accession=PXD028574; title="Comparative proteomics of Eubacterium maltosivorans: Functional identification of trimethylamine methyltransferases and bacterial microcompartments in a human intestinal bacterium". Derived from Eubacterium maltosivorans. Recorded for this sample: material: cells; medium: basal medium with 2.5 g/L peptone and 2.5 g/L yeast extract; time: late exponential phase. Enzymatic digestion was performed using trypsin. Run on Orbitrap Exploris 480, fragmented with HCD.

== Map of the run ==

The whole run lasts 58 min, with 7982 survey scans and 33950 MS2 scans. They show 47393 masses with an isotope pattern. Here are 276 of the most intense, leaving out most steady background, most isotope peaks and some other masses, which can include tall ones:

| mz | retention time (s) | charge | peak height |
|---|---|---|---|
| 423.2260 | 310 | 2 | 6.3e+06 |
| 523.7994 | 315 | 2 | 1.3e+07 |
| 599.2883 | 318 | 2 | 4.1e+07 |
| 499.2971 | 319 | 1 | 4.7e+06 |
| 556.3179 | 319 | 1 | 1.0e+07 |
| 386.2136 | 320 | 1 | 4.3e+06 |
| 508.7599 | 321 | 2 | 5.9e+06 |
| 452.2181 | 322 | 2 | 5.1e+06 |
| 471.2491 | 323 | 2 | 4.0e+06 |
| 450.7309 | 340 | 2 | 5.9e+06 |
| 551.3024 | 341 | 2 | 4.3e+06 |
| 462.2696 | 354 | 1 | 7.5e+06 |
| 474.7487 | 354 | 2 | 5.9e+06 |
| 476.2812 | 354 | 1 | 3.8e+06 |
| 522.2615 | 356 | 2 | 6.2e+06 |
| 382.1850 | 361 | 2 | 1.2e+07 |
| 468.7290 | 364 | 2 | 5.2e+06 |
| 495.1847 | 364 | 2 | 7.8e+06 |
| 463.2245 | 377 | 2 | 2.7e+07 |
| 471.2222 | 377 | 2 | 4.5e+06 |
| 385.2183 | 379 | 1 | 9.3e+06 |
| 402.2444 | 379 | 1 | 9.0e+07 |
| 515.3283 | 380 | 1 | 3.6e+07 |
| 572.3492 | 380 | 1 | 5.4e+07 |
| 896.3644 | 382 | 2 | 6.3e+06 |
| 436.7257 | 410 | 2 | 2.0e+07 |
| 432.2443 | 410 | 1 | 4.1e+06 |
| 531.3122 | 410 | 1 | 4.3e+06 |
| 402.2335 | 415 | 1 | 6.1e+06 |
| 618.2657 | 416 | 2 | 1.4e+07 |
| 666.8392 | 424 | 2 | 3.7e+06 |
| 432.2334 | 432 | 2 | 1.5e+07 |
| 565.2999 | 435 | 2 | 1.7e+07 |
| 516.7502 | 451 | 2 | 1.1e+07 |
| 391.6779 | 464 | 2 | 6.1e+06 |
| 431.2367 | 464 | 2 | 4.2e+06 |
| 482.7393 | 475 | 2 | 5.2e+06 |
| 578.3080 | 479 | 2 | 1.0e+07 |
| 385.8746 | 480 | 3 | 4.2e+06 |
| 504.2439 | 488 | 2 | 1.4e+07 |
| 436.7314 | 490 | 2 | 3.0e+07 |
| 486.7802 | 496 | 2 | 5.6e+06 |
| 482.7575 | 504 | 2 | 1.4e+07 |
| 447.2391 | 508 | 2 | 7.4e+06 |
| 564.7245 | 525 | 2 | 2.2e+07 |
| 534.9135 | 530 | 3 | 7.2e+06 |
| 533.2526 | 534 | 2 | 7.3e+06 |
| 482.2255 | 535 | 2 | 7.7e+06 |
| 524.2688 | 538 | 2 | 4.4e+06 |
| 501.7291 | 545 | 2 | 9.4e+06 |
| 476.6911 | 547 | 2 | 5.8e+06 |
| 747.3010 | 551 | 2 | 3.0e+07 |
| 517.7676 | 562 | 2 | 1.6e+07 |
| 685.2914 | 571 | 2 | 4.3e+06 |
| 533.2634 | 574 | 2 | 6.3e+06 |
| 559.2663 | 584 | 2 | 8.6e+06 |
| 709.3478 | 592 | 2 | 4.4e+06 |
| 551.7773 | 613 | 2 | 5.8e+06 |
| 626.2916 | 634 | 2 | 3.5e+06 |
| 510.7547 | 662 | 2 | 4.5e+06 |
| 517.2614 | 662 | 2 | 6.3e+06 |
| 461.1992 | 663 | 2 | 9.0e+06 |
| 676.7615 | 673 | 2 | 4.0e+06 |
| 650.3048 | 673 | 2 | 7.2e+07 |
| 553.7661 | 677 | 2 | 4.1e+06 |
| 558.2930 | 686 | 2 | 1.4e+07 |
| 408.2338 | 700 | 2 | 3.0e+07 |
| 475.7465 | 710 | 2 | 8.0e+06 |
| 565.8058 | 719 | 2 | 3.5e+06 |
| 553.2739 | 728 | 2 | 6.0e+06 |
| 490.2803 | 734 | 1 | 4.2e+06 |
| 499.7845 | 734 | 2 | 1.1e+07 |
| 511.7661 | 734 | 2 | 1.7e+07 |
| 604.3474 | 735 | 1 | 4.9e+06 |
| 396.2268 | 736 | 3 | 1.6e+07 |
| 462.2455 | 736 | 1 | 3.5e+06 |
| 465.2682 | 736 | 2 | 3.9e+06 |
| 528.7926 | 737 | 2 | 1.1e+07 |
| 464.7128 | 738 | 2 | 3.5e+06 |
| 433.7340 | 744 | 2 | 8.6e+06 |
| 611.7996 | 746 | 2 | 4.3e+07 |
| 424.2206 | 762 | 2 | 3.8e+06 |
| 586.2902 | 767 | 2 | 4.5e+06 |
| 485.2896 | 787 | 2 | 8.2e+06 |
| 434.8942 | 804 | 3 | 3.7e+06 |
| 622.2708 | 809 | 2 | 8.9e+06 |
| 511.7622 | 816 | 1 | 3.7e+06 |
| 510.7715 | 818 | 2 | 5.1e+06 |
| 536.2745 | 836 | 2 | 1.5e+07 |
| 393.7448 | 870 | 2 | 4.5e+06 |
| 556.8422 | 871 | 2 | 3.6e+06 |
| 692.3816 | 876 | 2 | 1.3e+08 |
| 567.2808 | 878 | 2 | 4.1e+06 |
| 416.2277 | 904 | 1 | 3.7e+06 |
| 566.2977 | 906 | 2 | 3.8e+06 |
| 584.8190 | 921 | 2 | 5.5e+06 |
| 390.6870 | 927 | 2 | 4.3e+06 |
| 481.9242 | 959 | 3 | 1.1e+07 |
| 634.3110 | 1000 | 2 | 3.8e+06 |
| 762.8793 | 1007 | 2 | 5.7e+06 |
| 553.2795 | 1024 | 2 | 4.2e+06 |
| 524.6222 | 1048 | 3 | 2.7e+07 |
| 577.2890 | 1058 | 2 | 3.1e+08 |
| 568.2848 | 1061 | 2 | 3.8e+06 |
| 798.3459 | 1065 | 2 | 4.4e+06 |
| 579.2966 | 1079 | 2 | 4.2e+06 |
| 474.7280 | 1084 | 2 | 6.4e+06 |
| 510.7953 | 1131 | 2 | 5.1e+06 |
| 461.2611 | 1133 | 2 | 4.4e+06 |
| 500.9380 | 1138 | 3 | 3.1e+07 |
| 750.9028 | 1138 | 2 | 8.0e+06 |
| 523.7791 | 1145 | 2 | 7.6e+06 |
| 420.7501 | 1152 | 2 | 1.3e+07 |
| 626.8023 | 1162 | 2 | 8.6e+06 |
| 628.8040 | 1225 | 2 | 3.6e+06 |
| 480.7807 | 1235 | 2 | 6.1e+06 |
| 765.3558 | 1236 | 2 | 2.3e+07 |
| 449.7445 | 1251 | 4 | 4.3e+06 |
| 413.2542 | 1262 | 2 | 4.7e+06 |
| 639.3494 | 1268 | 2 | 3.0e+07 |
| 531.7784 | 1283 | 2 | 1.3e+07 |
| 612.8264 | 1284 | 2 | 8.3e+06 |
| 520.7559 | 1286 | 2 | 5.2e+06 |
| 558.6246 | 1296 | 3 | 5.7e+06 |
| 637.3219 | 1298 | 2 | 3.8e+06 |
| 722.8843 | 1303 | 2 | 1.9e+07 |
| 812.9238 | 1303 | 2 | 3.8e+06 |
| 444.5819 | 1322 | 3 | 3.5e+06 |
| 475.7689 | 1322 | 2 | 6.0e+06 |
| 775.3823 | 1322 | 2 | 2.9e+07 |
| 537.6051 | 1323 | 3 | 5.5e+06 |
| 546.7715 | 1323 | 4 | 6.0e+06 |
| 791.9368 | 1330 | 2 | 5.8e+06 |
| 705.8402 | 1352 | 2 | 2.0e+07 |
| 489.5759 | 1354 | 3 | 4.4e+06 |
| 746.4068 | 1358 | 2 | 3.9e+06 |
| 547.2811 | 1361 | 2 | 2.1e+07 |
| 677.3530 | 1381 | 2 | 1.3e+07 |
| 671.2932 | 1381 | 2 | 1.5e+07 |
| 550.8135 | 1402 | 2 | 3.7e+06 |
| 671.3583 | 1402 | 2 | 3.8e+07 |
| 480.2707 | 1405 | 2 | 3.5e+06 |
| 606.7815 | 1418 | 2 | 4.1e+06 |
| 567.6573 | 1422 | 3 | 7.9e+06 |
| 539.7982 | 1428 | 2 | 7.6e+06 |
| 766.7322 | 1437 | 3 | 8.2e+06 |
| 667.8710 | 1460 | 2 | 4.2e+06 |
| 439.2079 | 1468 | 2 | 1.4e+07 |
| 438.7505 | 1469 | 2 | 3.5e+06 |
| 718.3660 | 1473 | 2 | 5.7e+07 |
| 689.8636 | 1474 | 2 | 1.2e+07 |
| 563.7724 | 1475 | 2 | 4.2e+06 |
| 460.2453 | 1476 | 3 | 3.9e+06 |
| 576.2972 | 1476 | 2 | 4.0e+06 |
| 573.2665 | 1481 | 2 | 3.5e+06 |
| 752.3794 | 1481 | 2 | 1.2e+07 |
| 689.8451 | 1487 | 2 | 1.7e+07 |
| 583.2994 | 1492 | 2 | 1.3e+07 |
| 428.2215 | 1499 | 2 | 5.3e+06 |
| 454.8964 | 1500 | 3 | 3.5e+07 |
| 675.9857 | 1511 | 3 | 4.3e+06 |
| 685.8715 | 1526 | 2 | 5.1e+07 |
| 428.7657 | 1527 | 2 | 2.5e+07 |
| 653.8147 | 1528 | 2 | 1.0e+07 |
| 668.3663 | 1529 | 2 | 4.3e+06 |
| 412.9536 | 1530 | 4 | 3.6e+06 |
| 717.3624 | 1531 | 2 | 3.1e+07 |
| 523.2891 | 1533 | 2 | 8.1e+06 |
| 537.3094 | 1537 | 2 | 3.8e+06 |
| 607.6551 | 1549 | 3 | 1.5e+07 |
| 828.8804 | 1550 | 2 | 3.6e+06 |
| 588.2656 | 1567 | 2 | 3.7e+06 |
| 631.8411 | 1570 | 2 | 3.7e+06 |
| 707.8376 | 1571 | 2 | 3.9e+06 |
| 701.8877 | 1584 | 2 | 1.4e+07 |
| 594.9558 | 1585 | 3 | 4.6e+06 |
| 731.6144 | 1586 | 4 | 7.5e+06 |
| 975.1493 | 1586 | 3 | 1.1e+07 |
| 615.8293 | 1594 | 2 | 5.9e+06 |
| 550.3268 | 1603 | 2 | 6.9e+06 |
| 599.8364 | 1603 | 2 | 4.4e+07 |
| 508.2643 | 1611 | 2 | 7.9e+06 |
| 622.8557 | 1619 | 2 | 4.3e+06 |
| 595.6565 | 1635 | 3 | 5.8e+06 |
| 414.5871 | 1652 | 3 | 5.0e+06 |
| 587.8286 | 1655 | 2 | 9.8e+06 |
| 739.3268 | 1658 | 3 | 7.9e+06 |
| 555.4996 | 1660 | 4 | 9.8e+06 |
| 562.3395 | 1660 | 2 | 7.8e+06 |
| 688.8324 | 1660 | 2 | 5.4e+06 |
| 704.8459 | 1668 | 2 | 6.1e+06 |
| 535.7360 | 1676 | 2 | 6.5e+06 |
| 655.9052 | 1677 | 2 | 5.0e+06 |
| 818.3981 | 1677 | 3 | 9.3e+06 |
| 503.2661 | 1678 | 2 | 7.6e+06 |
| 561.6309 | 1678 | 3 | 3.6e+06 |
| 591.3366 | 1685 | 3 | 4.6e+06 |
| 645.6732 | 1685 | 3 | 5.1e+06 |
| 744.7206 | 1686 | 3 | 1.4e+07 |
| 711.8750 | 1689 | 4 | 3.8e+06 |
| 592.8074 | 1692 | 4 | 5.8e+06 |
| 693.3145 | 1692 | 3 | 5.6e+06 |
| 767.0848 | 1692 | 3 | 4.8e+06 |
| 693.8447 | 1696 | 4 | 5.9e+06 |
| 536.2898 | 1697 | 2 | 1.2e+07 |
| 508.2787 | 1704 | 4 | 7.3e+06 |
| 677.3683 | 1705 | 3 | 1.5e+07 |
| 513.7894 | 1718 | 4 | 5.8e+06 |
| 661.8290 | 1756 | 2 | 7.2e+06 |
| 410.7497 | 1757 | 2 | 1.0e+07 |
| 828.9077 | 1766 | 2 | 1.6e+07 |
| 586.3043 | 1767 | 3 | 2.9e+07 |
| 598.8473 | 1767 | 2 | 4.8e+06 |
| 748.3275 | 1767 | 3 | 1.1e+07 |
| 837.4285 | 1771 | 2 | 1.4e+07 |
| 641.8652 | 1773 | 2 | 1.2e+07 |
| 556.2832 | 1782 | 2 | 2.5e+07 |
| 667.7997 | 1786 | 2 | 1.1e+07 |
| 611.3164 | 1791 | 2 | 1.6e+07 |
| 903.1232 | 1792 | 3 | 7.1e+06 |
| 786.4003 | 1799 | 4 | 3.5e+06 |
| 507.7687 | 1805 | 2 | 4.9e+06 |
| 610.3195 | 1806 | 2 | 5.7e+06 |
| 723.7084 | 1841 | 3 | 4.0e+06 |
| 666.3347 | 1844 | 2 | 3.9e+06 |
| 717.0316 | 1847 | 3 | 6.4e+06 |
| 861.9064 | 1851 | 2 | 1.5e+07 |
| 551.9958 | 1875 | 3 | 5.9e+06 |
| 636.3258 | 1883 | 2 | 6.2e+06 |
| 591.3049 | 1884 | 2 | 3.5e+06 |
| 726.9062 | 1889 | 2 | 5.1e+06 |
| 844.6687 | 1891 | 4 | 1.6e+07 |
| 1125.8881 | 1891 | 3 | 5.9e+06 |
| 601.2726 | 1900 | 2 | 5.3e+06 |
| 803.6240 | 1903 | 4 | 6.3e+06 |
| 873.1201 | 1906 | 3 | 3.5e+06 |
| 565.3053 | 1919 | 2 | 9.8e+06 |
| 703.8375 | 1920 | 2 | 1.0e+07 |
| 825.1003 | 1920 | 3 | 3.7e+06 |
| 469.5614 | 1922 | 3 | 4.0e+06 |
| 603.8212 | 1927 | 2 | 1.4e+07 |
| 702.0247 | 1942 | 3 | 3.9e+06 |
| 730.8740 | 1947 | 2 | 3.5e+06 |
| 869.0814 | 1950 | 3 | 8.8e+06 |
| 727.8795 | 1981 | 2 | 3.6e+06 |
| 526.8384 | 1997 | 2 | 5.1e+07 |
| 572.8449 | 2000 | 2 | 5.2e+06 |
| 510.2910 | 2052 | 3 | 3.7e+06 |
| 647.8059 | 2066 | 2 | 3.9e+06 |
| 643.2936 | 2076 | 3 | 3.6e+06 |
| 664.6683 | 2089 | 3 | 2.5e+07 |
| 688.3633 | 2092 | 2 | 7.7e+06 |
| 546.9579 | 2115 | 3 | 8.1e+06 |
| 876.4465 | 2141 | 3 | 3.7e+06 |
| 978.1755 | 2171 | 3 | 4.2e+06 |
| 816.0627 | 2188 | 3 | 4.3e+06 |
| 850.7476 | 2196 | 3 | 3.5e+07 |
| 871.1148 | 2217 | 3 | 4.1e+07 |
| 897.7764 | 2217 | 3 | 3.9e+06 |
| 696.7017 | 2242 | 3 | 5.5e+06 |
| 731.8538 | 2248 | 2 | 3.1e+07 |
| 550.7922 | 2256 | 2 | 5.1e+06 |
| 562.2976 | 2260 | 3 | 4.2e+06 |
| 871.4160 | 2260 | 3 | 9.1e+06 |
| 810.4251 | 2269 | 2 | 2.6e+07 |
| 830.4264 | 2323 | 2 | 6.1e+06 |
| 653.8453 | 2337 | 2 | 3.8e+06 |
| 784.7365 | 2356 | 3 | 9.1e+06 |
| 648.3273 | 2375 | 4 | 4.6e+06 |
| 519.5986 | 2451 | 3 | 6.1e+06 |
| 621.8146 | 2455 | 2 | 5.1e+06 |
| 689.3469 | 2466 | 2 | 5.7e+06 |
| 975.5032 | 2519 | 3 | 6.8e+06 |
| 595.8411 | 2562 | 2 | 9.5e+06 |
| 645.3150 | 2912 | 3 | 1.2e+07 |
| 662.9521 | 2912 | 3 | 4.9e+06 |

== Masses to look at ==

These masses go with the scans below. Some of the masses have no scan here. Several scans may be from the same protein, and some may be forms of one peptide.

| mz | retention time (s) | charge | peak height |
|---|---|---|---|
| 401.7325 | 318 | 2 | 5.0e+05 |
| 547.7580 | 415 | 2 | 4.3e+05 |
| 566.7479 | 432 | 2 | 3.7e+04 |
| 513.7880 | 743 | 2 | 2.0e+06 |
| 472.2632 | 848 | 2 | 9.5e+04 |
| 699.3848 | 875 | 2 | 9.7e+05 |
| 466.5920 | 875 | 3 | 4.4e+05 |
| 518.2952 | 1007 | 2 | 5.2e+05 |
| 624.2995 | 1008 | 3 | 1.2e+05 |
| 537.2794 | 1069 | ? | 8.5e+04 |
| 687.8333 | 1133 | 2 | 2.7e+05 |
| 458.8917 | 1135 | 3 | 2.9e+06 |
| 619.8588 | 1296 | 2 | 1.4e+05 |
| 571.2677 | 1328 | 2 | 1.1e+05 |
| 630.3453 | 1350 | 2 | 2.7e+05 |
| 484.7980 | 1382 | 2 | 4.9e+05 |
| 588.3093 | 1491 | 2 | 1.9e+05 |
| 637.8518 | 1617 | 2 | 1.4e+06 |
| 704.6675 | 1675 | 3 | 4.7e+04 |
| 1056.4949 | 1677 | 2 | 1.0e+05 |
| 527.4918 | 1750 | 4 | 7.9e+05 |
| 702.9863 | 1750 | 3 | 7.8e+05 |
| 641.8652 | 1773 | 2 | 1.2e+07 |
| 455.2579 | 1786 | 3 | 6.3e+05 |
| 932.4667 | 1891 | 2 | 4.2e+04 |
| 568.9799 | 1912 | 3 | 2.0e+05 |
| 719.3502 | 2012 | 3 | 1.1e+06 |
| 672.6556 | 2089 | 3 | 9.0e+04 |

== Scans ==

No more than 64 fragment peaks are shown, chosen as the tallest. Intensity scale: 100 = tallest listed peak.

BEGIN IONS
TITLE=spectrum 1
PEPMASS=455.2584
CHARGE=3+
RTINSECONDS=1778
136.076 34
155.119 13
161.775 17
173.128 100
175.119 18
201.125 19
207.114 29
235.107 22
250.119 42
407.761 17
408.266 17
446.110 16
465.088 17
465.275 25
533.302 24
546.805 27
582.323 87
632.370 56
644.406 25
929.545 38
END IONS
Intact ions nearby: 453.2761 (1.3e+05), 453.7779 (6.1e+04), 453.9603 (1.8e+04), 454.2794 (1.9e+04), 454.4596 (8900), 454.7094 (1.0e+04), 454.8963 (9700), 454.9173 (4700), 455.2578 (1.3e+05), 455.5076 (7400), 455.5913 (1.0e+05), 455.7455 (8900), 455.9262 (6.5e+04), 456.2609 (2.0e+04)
Ions assigned: 175.119 y1+ +R | 644.406 y5+ | 407.761 y7++ +GI | 929.545 y8+ +D | 465.275 y8++ | 546.805 y9++ +Y | 582.323 y10++ +A | 201.125 b2+ +TV | 173.128 a2+ | 207.114 internal AY-CO | 235.107 internal AY | 136.076 Y immonium | 408.266 y7++ 13C
Proposed sequence: TVAYDGIKDLLR [0.99]
Protein: Phosphoglycolate phosphatase (CPZ25_015365, A0A4P9CAL7)

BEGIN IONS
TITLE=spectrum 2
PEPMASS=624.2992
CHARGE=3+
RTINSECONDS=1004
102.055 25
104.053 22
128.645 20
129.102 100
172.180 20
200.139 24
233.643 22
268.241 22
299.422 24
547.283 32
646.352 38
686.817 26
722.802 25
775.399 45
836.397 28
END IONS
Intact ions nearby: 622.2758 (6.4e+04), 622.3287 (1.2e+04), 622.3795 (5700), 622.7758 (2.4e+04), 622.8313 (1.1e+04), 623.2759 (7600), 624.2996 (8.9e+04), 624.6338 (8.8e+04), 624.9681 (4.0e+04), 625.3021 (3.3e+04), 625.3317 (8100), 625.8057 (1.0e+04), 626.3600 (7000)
Ions assigned: 547.283 y4+ | 646.352 y5+ +V | 775.399 y6+ +E | 686.817 y11++ | 836.397 y14++ +VEA | 200.139 b2+ +AK | 102.055 E immonium | 104.053 M immonium
Proposed sequence: AKVEAYTDSMEVDEKR [0.90]
Protein: YicC family protein (CPZ25_006725, A0A4P9C8D9)

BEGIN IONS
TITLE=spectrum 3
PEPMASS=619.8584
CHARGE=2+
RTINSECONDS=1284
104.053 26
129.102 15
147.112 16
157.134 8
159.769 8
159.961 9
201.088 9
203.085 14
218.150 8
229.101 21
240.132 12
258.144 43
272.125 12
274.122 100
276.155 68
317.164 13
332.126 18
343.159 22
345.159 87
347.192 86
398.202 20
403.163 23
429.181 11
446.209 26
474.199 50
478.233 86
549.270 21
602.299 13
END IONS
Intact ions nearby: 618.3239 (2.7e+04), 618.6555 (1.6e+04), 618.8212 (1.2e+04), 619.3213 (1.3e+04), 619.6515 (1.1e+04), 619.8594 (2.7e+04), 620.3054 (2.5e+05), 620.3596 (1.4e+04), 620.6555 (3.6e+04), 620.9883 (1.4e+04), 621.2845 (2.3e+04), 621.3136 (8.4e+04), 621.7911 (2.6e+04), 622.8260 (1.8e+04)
Ions assigned: none
Proposed sequence: none found

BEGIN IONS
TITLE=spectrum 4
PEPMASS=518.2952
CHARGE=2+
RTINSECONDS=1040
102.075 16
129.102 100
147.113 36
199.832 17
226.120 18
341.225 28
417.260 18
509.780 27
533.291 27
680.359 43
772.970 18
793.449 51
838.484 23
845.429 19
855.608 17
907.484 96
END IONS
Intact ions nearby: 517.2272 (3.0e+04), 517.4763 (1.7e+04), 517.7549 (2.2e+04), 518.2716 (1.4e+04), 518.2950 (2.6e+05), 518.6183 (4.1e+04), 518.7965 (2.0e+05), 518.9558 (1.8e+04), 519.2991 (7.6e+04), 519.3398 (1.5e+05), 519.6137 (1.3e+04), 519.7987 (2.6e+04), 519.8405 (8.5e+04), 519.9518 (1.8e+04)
Ions assigned: 147.113 y1+ +K | 533.291 y5+ | 680.359 y6+ +F | 793.449 y7+ +I | 907.484 y8+ +N | 129.102 y1-H2O+ | 226.120 b2-NH3+ | 509.780 prec-NH3++
Proposed sequence: KNIFGETVK [0.99]
Protein: Pyruvate:ferredoxin oxidoreductase (nifJ, A0A4P9C5U9)

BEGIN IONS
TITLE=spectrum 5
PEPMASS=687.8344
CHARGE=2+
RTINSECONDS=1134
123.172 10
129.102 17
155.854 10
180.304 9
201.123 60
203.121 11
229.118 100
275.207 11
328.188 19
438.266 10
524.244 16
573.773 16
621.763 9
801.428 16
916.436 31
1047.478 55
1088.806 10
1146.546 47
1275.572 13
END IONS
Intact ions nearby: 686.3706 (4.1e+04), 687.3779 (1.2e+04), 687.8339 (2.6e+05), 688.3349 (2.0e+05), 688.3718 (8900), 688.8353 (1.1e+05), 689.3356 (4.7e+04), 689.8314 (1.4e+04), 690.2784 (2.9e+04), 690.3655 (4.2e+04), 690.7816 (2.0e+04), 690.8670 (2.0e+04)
Ions assigned: 275.207 y2+ +KK | 438.266 y3+ +Y | 916.436 y7+ | 1047.478 y8+ +M | 524.244 y8++ | 1146.546 y9+ +V | 573.773 y9++ | 1275.572 y10+ +E | 229.118 b2+ +VE | 328.188 b3+ +V | 129.102 y1-H2O+ | 201.123 a2+
Proposed sequence: VEVMDYEAYKK [0.99]
Protein: Pyruvate:ferredoxin oxidoreductase (nifJ, A0A4P9C5U9)

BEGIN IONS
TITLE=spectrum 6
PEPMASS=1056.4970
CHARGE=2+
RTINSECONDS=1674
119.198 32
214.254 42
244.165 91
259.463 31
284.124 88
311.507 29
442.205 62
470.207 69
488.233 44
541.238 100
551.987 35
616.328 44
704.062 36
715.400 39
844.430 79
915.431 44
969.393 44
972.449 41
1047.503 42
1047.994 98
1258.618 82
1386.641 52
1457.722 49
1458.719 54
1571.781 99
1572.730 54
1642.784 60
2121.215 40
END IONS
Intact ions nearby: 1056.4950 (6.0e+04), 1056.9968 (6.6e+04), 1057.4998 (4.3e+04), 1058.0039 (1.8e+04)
Ions assigned: 244.165 y2+ +PK | 488.233 y4+ +DE | 616.328 y5+ +K | 715.400 y6+ +V | 844.430 y7+ +E | 1258.618 y11+ | 1457.722 y13+ +AQ | 1571.781 y14+ +N | 1642.784 y15+ +A | 972.449 y17++ +DW | 284.124 b3+ +PAD | 470.207 b4+ +W | 541.238 b5+ +A | 969.393 b9+ | 442.205 a4+ | 1047.503 prec-H2O++ | 1047.994 prec-NH3++ | 1458.719 y13+ 13C
Proposed sequence: PADWANAQDEAVEVKDEPK [0.99]
Protein: Pyruvate:ferredoxin oxidoreductase (nifJ, A0A4P9C5U9)

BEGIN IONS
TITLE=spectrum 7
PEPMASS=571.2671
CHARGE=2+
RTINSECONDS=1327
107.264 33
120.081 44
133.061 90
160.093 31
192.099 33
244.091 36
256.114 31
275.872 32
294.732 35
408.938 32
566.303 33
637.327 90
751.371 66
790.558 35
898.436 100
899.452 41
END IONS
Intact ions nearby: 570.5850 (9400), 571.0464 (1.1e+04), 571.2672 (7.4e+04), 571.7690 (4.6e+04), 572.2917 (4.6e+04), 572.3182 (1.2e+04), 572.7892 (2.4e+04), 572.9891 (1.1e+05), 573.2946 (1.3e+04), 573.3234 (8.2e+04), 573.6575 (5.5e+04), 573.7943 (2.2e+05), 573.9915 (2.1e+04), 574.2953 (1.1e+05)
Ions assigned: 637.327 y5+ | 751.371 y6+ +N | 898.436 y7+ +F | 244.091 b2+ +DQ | 120.081 F immonium
Proposed sequence: DQFNAYLDR [0.99]
Protein: MarR family transcriptional regulator (CPZ25_000930, A0A4P9C3K2)

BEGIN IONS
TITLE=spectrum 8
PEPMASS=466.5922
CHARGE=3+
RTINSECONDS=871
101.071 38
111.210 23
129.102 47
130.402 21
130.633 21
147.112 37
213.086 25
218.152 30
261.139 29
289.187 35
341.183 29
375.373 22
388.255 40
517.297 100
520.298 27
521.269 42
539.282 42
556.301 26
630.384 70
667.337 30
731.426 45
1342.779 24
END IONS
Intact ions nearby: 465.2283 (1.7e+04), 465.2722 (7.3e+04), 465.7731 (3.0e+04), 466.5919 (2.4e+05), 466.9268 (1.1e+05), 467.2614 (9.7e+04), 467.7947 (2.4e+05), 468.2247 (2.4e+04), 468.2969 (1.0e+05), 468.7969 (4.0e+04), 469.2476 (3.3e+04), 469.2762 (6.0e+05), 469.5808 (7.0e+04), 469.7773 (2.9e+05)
Ions assigned: 147.112 y1+ +K | 218.152 y2+ +A | 289.187 y3+ +A | 388.255 y4+ +V | 517.297 y5+ +E | 630.384 y6+ +L | 731.426 y7+ +T | 341.183 b3+ +KPD | 539.282 b5+ +PT | 667.337 b6+ +Q | 129.102 y1-H2O+ | 520.298 y10-H2O++ | 521.269 b5-H2O+ | 261.139 b5-H2O++ | 213.086 internal PD | 101.071 Q immonium
Proposed sequence: KPDPTQTLEVAAK [0.99]
Protein: Phosphoglycolate phosphatase (CPZ25_015365, A0A4P9CAL7)

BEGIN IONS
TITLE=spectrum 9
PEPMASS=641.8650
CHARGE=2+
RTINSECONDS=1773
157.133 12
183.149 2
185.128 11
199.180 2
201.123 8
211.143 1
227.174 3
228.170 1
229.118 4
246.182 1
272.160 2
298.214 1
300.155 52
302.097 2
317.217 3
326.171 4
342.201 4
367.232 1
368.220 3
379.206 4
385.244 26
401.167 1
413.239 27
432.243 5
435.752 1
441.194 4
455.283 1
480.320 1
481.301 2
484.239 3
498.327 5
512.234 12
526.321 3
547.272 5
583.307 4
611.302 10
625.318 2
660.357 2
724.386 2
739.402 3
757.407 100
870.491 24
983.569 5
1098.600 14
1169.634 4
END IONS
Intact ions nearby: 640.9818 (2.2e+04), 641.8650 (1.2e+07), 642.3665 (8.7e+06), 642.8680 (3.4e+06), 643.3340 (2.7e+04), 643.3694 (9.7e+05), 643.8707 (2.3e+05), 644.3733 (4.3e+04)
Ions assigned: 246.182 y2+ +VK | 317.217 y3+ +A | 432.243 y4+ +D | 547.272 y5+ +D | 660.357 y6+ +I | 757.407 y7+ +P | 379.206 y7++ | 870.491 y8+ +I | 435.752 y8++ | 983.569 y9+ +I | 1098.600 y10+ +D | 1169.634 y11+ +A | 185.128 b2+ +LA | 300.155 b3+ +D | 413.239 b4+ +I | 526.321 b5+ +I | 228.170 y2-H2O+ | 739.402 y7-H2O+ | 157.133 a2+ | 272.160 a3+ | 385.244 a4+ | 498.327 a5+ | 183.149 internal IP-CO | 199.180 internal II-CO | 201.123 internal DI-CO | 211.143 internal IP | 227.174 internal II | 229.118 internal DI | 302.097 internal DDA | 326.171 internal PID | 342.201 internal DII | 401.167 internal DDAV | 441.194 internal PIDD | 512.234 internal PIDDA | 611.302 internal PIDDAV
Proposed sequence: LADIIPIDDAVK [0.99]
Protein: Pyruvate:ferredoxin oxidoreductase (nifJ, A0A4P9C5U9)

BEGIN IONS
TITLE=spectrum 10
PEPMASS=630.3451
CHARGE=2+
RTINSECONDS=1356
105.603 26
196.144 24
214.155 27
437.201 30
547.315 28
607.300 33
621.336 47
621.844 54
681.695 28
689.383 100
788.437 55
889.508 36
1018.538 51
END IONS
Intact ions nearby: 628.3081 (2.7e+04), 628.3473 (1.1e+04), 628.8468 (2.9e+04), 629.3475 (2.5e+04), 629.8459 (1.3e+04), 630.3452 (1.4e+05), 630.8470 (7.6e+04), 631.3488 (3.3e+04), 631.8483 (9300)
Ions assigned: 547.315 y5+ | 689.383 y7+ +AA | 788.437 y8+ +V | 889.508 y9+ +T | 1018.538 y10+ +E | 214.155 a2+ | 621.336 prec-H2O++ | 621.844 prec-NH3++
Proposed sequence: QLETVAALASEK [0.90]
Protein: Gfo/Idh/MocA family oxidoreductase (CPZ25_003005, A0A4P9C6W1)

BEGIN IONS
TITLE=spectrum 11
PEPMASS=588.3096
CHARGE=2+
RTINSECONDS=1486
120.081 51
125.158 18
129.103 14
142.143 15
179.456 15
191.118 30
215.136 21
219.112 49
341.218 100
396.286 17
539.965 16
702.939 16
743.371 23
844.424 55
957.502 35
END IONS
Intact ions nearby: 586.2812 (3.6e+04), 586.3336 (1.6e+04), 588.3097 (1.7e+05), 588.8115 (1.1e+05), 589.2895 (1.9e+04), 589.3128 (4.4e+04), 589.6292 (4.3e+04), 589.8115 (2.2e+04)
Ions assigned: 341.218 y3+ +PPK | 743.371 y7+ | 844.424 y8+ +T | 957.502 y9+ +I | 219.112 b2+ +FA | 129.103 y1-H2O+ | 191.118 a2+ | 120.081 F immonium
Proposed sequence: FAITAEMAPPK [0.90]
Protein: Methylenetetrahydrofolate reductase (CPZ25_011925, A0A4P9C984)

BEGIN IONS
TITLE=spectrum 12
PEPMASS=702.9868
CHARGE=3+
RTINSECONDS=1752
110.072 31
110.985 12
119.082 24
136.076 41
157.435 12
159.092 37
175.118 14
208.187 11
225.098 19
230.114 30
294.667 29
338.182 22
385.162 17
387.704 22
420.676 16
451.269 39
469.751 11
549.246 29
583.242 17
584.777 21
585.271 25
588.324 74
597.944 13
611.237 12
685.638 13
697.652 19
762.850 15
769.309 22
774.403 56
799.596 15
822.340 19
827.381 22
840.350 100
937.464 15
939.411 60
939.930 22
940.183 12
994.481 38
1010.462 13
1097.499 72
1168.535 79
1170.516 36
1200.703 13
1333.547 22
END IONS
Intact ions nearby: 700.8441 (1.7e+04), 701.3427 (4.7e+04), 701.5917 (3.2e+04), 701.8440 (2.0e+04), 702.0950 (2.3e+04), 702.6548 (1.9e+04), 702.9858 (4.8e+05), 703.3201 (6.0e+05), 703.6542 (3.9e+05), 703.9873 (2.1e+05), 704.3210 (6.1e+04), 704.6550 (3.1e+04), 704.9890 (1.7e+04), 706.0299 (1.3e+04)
Ions assigned: 175.118 y1+ +R | 338.182 y2+ +Y | 451.269 y3+ +L | 588.324 y4+ +H | 294.667 y4++ | 774.403 y5+ +W | 387.704 y5++ | 937.464 y6+ +Y | 994.481 y7+ +G | 1097.499 y8+ +C | 549.246 y8++ | 1168.535 y9+ +A | 584.777 y9++ | 762.850 y13++ | 827.381 y14++ +E | 230.114 b2+ +TQ | 583.242 b5+ +SHE | 769.309 b7+ +AD | 385.162 b7++ | 840.350 b8+ +A | 420.676 b8++ | 939.411 b9+ +V | 1010.462 b10+ +A | 1333.547 b13+ +CGY | 822.340 b8-H2O+ | 225.098 internal SH | 110.072 H immonium | 136.076 Y immonium | 159.092 W immonium
Proposed sequence: TQSHEADAVACGYWHLYR [0.99]
Protein: Pyruvate:ferredoxin oxidoreductase (nifJ, A0A4P9C5U9)

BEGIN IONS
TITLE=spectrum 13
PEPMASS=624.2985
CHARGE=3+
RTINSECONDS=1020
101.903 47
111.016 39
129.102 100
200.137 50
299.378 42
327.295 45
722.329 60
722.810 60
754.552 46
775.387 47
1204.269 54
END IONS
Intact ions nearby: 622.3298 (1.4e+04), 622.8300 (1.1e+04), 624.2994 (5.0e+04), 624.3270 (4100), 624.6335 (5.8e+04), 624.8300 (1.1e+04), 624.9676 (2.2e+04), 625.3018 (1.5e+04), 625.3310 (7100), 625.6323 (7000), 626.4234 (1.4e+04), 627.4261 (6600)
Ions assigned: 775.387 y6+ | 722.329 y12++ | 200.137 b2+ +AK
Proposed sequence: AKVEAYTDSMEVDEKR [0.60]
Protein: YicC family protein (CPZ25_006725, A0A4P9C8D9), if the peptide is right

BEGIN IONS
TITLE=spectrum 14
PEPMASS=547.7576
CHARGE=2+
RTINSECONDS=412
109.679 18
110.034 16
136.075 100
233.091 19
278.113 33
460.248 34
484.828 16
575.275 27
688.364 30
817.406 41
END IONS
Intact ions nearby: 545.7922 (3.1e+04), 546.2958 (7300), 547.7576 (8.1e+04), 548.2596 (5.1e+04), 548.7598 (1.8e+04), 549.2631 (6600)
Ions assigned: 460.248 y4+ | 575.275 y5+ +D | 688.364 y6+ +I | 817.406 y7+ +E | 278.113 b2+ +YN | 136.075 Y immonium
Proposed sequence: YNEIDAQNK [0.99]
Protein: YicC family protein (CPZ25_006725, A0A4P9C8D9)

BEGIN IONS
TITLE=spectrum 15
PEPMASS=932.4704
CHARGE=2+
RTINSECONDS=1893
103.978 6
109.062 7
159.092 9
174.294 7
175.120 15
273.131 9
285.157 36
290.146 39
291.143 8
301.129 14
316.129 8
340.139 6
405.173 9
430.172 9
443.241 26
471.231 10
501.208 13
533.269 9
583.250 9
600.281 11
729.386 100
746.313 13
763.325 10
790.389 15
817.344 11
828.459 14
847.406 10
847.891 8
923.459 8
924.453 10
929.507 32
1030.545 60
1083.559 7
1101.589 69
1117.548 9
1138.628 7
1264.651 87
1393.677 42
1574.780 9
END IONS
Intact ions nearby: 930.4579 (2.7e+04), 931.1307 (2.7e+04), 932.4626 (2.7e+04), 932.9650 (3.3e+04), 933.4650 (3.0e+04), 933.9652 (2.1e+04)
Ions assigned: 175.120 y1+ +R | 290.146 y2+ +D | 405.173 y3+ +D | 533.269 y4+ +K | 729.386 y6+ +PV | 828.459 y7+ +V | 929.507 y8+ +T | 1030.545 y9+ +T | 1101.589 y10+ +A | 1264.651 y11+ +Y | 1393.677 y12+ +E | 790.389 y13++ +W | 847.406 y14++ +N | 285.157 b3+ +VAN | 471.231 b4+ +W | 600.281 b5+ +E | 1574.780 b14+ | 1083.559 y10-H2O+ | 583.250 b5-NH3+ | 746.313 b6-NH3+ | 817.344 b7-NH3+ | 1117.548 b10-H2O+ | 443.241 a4+ | 923.459 prec-H2O++ | 301.129 internal NW | 316.129 internal WE | 430.172 internal NWE | 501.208 internal ANWE | 159.092 W immonium
Proposed sequence: VANWEYATTVPVKDDR [0.90]
Protein: Pyruvate:ferredoxin oxidoreductase (nifJ, A0A4P9C5U9)

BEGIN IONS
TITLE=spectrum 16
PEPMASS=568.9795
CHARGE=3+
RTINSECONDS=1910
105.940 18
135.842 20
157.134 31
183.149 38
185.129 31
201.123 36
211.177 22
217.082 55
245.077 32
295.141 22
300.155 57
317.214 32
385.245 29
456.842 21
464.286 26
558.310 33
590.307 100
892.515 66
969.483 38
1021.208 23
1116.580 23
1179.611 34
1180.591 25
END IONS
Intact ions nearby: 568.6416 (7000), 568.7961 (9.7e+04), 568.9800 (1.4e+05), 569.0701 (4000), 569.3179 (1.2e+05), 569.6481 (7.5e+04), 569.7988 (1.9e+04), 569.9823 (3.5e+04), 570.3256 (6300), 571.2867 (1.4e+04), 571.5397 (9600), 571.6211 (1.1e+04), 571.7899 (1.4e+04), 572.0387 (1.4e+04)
Compared with scan 9, this peptide measures about 422.20 Da heavier. The peaks in common include scan 9's b2+ and b3+. Shifted by that mass, divided by the ion's charge: scan 9's y5+ to 969.483 (y8+ here), y7+ to 1179.611 (y10+ here), y7++ to 590.307 (y10++ here).
Ions assigned: 969.483 y8+ | 1179.611 y10+ +PI | 590.307 y10++ | 185.129 b2+ +LA | 300.155 b3+ +D | 558.310 y10-CH4SO++ | 157.134 a2+
Proposed sequence: LADIIPIDDAVKFM[Oxidation]K [0.90]
Protein: Pyruvate:ferredoxin oxidoreductase (nifJ, A0A4P9C5U9)

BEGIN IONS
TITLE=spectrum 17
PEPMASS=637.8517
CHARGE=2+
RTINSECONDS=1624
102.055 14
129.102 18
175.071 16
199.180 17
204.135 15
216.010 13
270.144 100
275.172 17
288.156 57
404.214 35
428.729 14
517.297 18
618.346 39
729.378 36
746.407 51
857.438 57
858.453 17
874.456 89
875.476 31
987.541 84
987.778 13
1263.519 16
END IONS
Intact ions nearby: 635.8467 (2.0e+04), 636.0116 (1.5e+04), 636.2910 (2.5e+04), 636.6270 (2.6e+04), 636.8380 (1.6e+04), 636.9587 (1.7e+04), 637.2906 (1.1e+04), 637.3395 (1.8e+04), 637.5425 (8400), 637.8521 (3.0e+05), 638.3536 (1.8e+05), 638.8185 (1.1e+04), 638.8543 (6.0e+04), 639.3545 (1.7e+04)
Ions assigned: 204.135 y2+ +GK | 275.172 y3+ +A | 404.214 y4+ +E | 517.297 y5+ +L | 618.346 y6+ +T | 746.407 y7+ +Q | 874.456 y8+ +Q | 987.541 y9+ +L | 175.071 b2+ +SS | 288.156 b3+ +L | 129.102 y1-H2O+ | 729.378 y7-NH3+ | 857.438 y8-NH3+ | 428.729 y8-H2O++ | 270.144 b3-H2O+ | 102.055 E immonium
Proposed sequence: SSLLQQTLEAGK [0.99]
Protein: Methylenetetrahydrofolate reductase (CPZ25_011925, A0A4P9C984)

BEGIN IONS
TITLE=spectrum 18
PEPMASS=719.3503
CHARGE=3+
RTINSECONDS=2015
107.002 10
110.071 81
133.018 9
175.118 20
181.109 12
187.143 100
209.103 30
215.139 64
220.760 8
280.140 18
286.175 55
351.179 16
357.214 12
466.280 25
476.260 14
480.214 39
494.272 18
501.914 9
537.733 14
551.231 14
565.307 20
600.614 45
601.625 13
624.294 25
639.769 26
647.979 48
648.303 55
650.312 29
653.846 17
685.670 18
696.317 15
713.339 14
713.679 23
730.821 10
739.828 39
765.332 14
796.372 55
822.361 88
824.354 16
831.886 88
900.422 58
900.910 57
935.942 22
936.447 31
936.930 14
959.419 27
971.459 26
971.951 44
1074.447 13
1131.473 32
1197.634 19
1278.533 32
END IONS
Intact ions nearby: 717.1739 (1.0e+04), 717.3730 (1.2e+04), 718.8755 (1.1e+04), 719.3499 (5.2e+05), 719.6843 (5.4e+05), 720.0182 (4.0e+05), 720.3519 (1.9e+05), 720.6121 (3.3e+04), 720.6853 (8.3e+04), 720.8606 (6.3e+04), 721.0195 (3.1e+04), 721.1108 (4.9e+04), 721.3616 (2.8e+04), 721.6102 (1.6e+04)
Ions assigned: 175.118 y1+ +R | 650.312 y5+ | 765.332 y6+ +D | 822.361 y7+ +G | 959.419 y8+ +H | 480.214 y8++ | 1074.447 y9+ +D | 537.733 y9++ | 1131.473 y10+ +G | 1278.533 y11+ +F | 639.769 y11++ | 696.317 y12++ +I | 739.828 y13++ +S | 796.372 y14++ +L | 831.886 y15++ +A | 900.422 y16++ +H | 935.942 y17++ +A | 624.294 y17+++ | 971.459 y18++ +A | 647.979 y18+++ | 685.670 y19+++ +L | 215.139 b2+ +TL | 286.175 b3+ +A | 357.214 b4+ +A | 494.272 b5+ +H | 565.307 b6+ +A | 1197.634 b12+ | 730.821 y13-H2O++ | 476.260 b5-H2O+ | 187.143 a2+ | 466.280 a5+ | 713.339 prec-H2O+++ | 713.679 prec-NH3+++ | 181.109 internal AH-CO | 209.103 internal AH | 280.140 internal AAH | 351.179 internal AAHA | 110.071 H immonium | 936.447 y17++ 13C
Proposed sequence: TLAAHALSIFGDHGDVMAC[Propionamide]R [0.70]
Protein: Pyruvate:ferredoxin oxidoreductase (nifJ, A0A4P9C5U9), if the peptide is right

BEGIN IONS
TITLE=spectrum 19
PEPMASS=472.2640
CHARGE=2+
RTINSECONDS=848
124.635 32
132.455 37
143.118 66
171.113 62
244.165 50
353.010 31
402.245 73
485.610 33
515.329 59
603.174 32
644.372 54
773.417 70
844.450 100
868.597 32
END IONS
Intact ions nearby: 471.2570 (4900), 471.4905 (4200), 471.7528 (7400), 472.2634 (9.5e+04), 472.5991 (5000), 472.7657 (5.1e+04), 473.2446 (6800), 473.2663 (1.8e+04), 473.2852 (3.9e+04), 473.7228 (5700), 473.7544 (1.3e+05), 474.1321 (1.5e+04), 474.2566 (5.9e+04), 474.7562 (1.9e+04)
Ions assigned: 402.245 y4+ | 515.329 y5+ +I | 644.372 y6+ +E | 773.417 y7+ +E | 844.450 y8+ +A | 171.113 b2+ +VA | 143.118 a2+
Proposed sequence: VAEEIGLGR [0.99]
Protein: Pyruvate:ferredoxin oxidoreductase (nifJ, A0A4P9C5U9)

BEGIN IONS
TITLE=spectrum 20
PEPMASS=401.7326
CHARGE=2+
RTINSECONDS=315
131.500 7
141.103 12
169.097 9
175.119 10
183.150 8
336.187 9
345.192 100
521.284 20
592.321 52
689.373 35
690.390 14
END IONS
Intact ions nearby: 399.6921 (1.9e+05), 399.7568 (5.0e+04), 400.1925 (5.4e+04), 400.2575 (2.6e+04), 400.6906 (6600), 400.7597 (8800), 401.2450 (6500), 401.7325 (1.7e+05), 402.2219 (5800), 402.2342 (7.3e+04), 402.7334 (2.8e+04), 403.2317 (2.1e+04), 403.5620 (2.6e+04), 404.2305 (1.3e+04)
Ions assigned: 175.119 y1+ +R | 521.284 y4+ +SMK | 592.321 y5+ +A | 689.373 y6+ +P | 345.192 y6++ | 336.187 y6-H2O++ | 183.150 a2+ | 141.103 internal PA-CO | 169.097 internal PA
Proposed sequence: LPASMKR [0.98]
Protein: Pyruvate:ferredoxin oxidoreductase (nifJ, A0A4P9C5U9)

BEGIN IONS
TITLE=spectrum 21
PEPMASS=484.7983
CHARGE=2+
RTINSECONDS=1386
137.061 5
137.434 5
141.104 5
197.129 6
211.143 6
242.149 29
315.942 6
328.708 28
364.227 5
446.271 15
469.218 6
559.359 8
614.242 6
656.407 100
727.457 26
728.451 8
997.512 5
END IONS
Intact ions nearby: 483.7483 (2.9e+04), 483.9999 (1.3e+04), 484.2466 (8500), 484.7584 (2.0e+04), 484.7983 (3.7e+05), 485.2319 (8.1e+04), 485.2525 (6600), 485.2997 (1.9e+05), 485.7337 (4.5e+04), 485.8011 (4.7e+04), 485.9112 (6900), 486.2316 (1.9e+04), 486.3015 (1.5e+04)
Ions assigned: 446.271 y4+ | 559.359 y5+ +L | 656.407 y6+ +P | 328.708 y6++ | 727.457 y7+ +A | 364.227 y7++ | 242.149 b3+ +AGI | 211.143 internal PL
Proposed sequence: AGIAPLALSR [0.90]
Protein: Gfo/Idh/MocA family oxidoreductase (CPZ25_003005, A0A4P9C6W1)

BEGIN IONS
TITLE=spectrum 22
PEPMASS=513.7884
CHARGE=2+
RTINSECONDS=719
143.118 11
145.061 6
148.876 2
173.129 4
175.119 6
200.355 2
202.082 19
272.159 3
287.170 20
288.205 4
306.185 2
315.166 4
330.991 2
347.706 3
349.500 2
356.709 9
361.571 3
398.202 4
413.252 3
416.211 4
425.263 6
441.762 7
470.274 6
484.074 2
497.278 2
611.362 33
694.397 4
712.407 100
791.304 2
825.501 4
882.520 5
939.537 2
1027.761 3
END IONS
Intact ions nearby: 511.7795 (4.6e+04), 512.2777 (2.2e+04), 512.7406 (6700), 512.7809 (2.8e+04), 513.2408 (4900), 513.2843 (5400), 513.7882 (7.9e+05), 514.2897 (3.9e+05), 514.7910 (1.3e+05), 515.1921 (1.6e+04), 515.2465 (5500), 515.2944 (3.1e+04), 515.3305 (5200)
Ions assigned: 175.119 y1+ +R | 288.205 y2+ +L | 425.263 y3+ +H | 611.362 y5+ +VS | 306.185 y5++ | 712.407 y6+ +T | 356.709 y6++ | 825.501 y7+ +I | 413.252 y7++ | 882.520 y8+ +G | 441.762 y8++ | 939.537 y9+ +G | 470.274 y9++ | 145.061 b2+ +SG | 202.082 b3+ +G | 315.166 b4+ +I | 416.211 b5+ +T | 694.397 y6-H2O+ | 347.706 y6-H2O++ | 398.202 b5-H2O+ | 497.278 b6-H2O+ | 287.170 a4+ | 272.159 internal GIT
Proposed sequence: SGGITVSHLR [0.99]
Protein: Pyruvate:ferredoxin oxidoreductase (nifJ, A0A4P9C5U9)

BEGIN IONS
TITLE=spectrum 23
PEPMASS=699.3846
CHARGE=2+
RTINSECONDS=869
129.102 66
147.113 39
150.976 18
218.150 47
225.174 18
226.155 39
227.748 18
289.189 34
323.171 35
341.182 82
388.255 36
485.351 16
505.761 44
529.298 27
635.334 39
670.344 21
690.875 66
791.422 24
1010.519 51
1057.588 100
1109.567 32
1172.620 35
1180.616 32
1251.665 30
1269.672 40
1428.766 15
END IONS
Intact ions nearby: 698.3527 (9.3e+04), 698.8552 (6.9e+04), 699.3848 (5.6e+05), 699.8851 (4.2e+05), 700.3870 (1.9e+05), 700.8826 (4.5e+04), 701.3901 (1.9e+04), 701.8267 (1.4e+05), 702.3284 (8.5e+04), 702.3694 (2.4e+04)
The same neutral mass as scan 8, at another charge and at about the same time. The peaks in common include that scan's b3+, y1+, y2+, y3+ and y4+.
Ions assigned: 147.113 y1+ +K | 218.150 y2+ +A | 289.189 y3+ +A | 388.255 y4+ +V | 1057.588 y10+ | 529.298 y10++ | 1172.620 y11+ +D | 1269.672 y12+ +P | 635.334 y12++ | 226.155 b2+ +KP | 341.182 b3+ +D | 1010.519 b9+ | 505.761 b9++ | 1180.616 b11+ +VA | 1251.665 b12+ +A | 129.102 y1-H2O+ | 323.171 b3-H2O+ | 690.875 prec-NH3++ | 670.344 internal PTQTLE
Proposed sequence: KPDPTQTLEVAAK [0.99]
Protein: Phosphoglycolate phosphatase (CPZ25_015365, A0A4P9CAL7)

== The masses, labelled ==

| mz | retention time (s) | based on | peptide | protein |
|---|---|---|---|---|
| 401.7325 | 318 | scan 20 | LPASMKR | nifJ |
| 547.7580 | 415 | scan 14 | YNEIDAQNK | YicC family protein (A0A4P9C8D9) |
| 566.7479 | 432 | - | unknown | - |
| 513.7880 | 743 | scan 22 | SGGITVSHLR | nifJ |
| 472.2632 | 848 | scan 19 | VAEEIGLGR | nifJ |
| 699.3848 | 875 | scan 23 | KPDPTQTLEVAAK | Phosphoglycolate phosphatase (A0A4P9CAL7) |
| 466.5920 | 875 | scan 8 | KPDPTQTLEVAAK | Phosphoglycolate phosphatase (A0A4P9CAL7) |
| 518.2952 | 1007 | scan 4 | KNIFGETVK | nifJ |
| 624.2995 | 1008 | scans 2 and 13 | AKVEAYTDSMEVDEKR | YicC family protein (A0A4P9C8D9) |
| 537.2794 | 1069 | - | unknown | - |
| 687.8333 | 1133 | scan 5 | VEVMDYEAYKK | nifJ |
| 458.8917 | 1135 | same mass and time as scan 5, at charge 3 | VEVMDYEAYKK | nifJ |
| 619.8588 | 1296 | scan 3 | unknown | - |
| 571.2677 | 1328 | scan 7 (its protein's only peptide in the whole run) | DQFNAYLDR | MarR family transcriptional regulator (A0A4P9C3K2) (rests on one peptide) |
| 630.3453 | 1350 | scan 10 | QLETVAALASEK | Gfo/Idh/MocA family oxidoreductase (A0A4P9C6W1) |
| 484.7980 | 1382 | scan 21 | AGIAPLALSR | Gfo/Idh/MocA family oxidoreductase (A0A4P9C6W1) |
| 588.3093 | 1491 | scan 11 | FAITAEMAPPK | Methylenetetrahydrofolate reductase (A0A4P9C984) |
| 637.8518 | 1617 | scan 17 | SSLLQQTLEAGK | Methylenetetrahydrofolate reductase (A0A4P9C984) |
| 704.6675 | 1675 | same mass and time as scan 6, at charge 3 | PADWANAQDEAVEVKDEPK | nifJ |
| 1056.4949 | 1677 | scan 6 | PADWANAQDEAVEVKDEPK | nifJ |
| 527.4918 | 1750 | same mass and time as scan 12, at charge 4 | TQSHEADAVACGYWHLYR | nifJ |
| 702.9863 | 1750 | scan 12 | TQSHEADAVACGYWHLYR | nifJ |
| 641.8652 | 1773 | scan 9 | LADIIPIDDAVK | nifJ |
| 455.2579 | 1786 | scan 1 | TVAYDGIKDLLR | Phosphoglycolate phosphatase (A0A4P9CAL7) |
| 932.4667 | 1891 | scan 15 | VANWEYATTVPVKDDR | nifJ |
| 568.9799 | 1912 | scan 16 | LADIIPIDDAVKFM[Oxidation]K | nifJ |
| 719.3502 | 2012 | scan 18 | TLAAHALSIFGDHGDVMAC[Propionamide]R (uncertain) | nifJ, if the peptide is right |
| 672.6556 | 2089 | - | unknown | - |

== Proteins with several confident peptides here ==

- Scans 1, 8 and 23: 2 peptides of Phosphoglycolate phosphatase (CPZ25_015365, A0A4P9CAL7). These scans cover residues 97-108 and 154-166 of its 248 residues.
- Scans 2 and 14: 2 peptides of YicC family protein (CPZ25_006725, A0A4P9C8D9). These scans cover residues 67-75 and 190-205 of its 293 residues. Scan 13 may belong here too.
- Scans 4, 5, 6, 9, 12, 15, 16, 19, 20 and 22: 10 peptides of Pyruvate:ferredoxin oxidoreductase (nifJ, A0A4P9C5U9). These scans cover residues 49-57, 183-193, 459-468, 524-530, 547-555, 568-582, 619-637, 776-791 and 1089-1106 of its 1178 residues. Scan 18 may belong here too.
- Scans 10 and 21: 2 peptides of Gfo/Idh/MocA family oxidoreductase (CPZ25_003005, A0A4P9C6W1). These scans cover residues 103-114 and 294-303 of its 323 residues.
- Scans 11 and 17: 2 peptides of Methylenetetrahydrofolate reductase (CPZ25_011925, A0A4P9C984). These scans cover residues 6-28 of its 296 residues.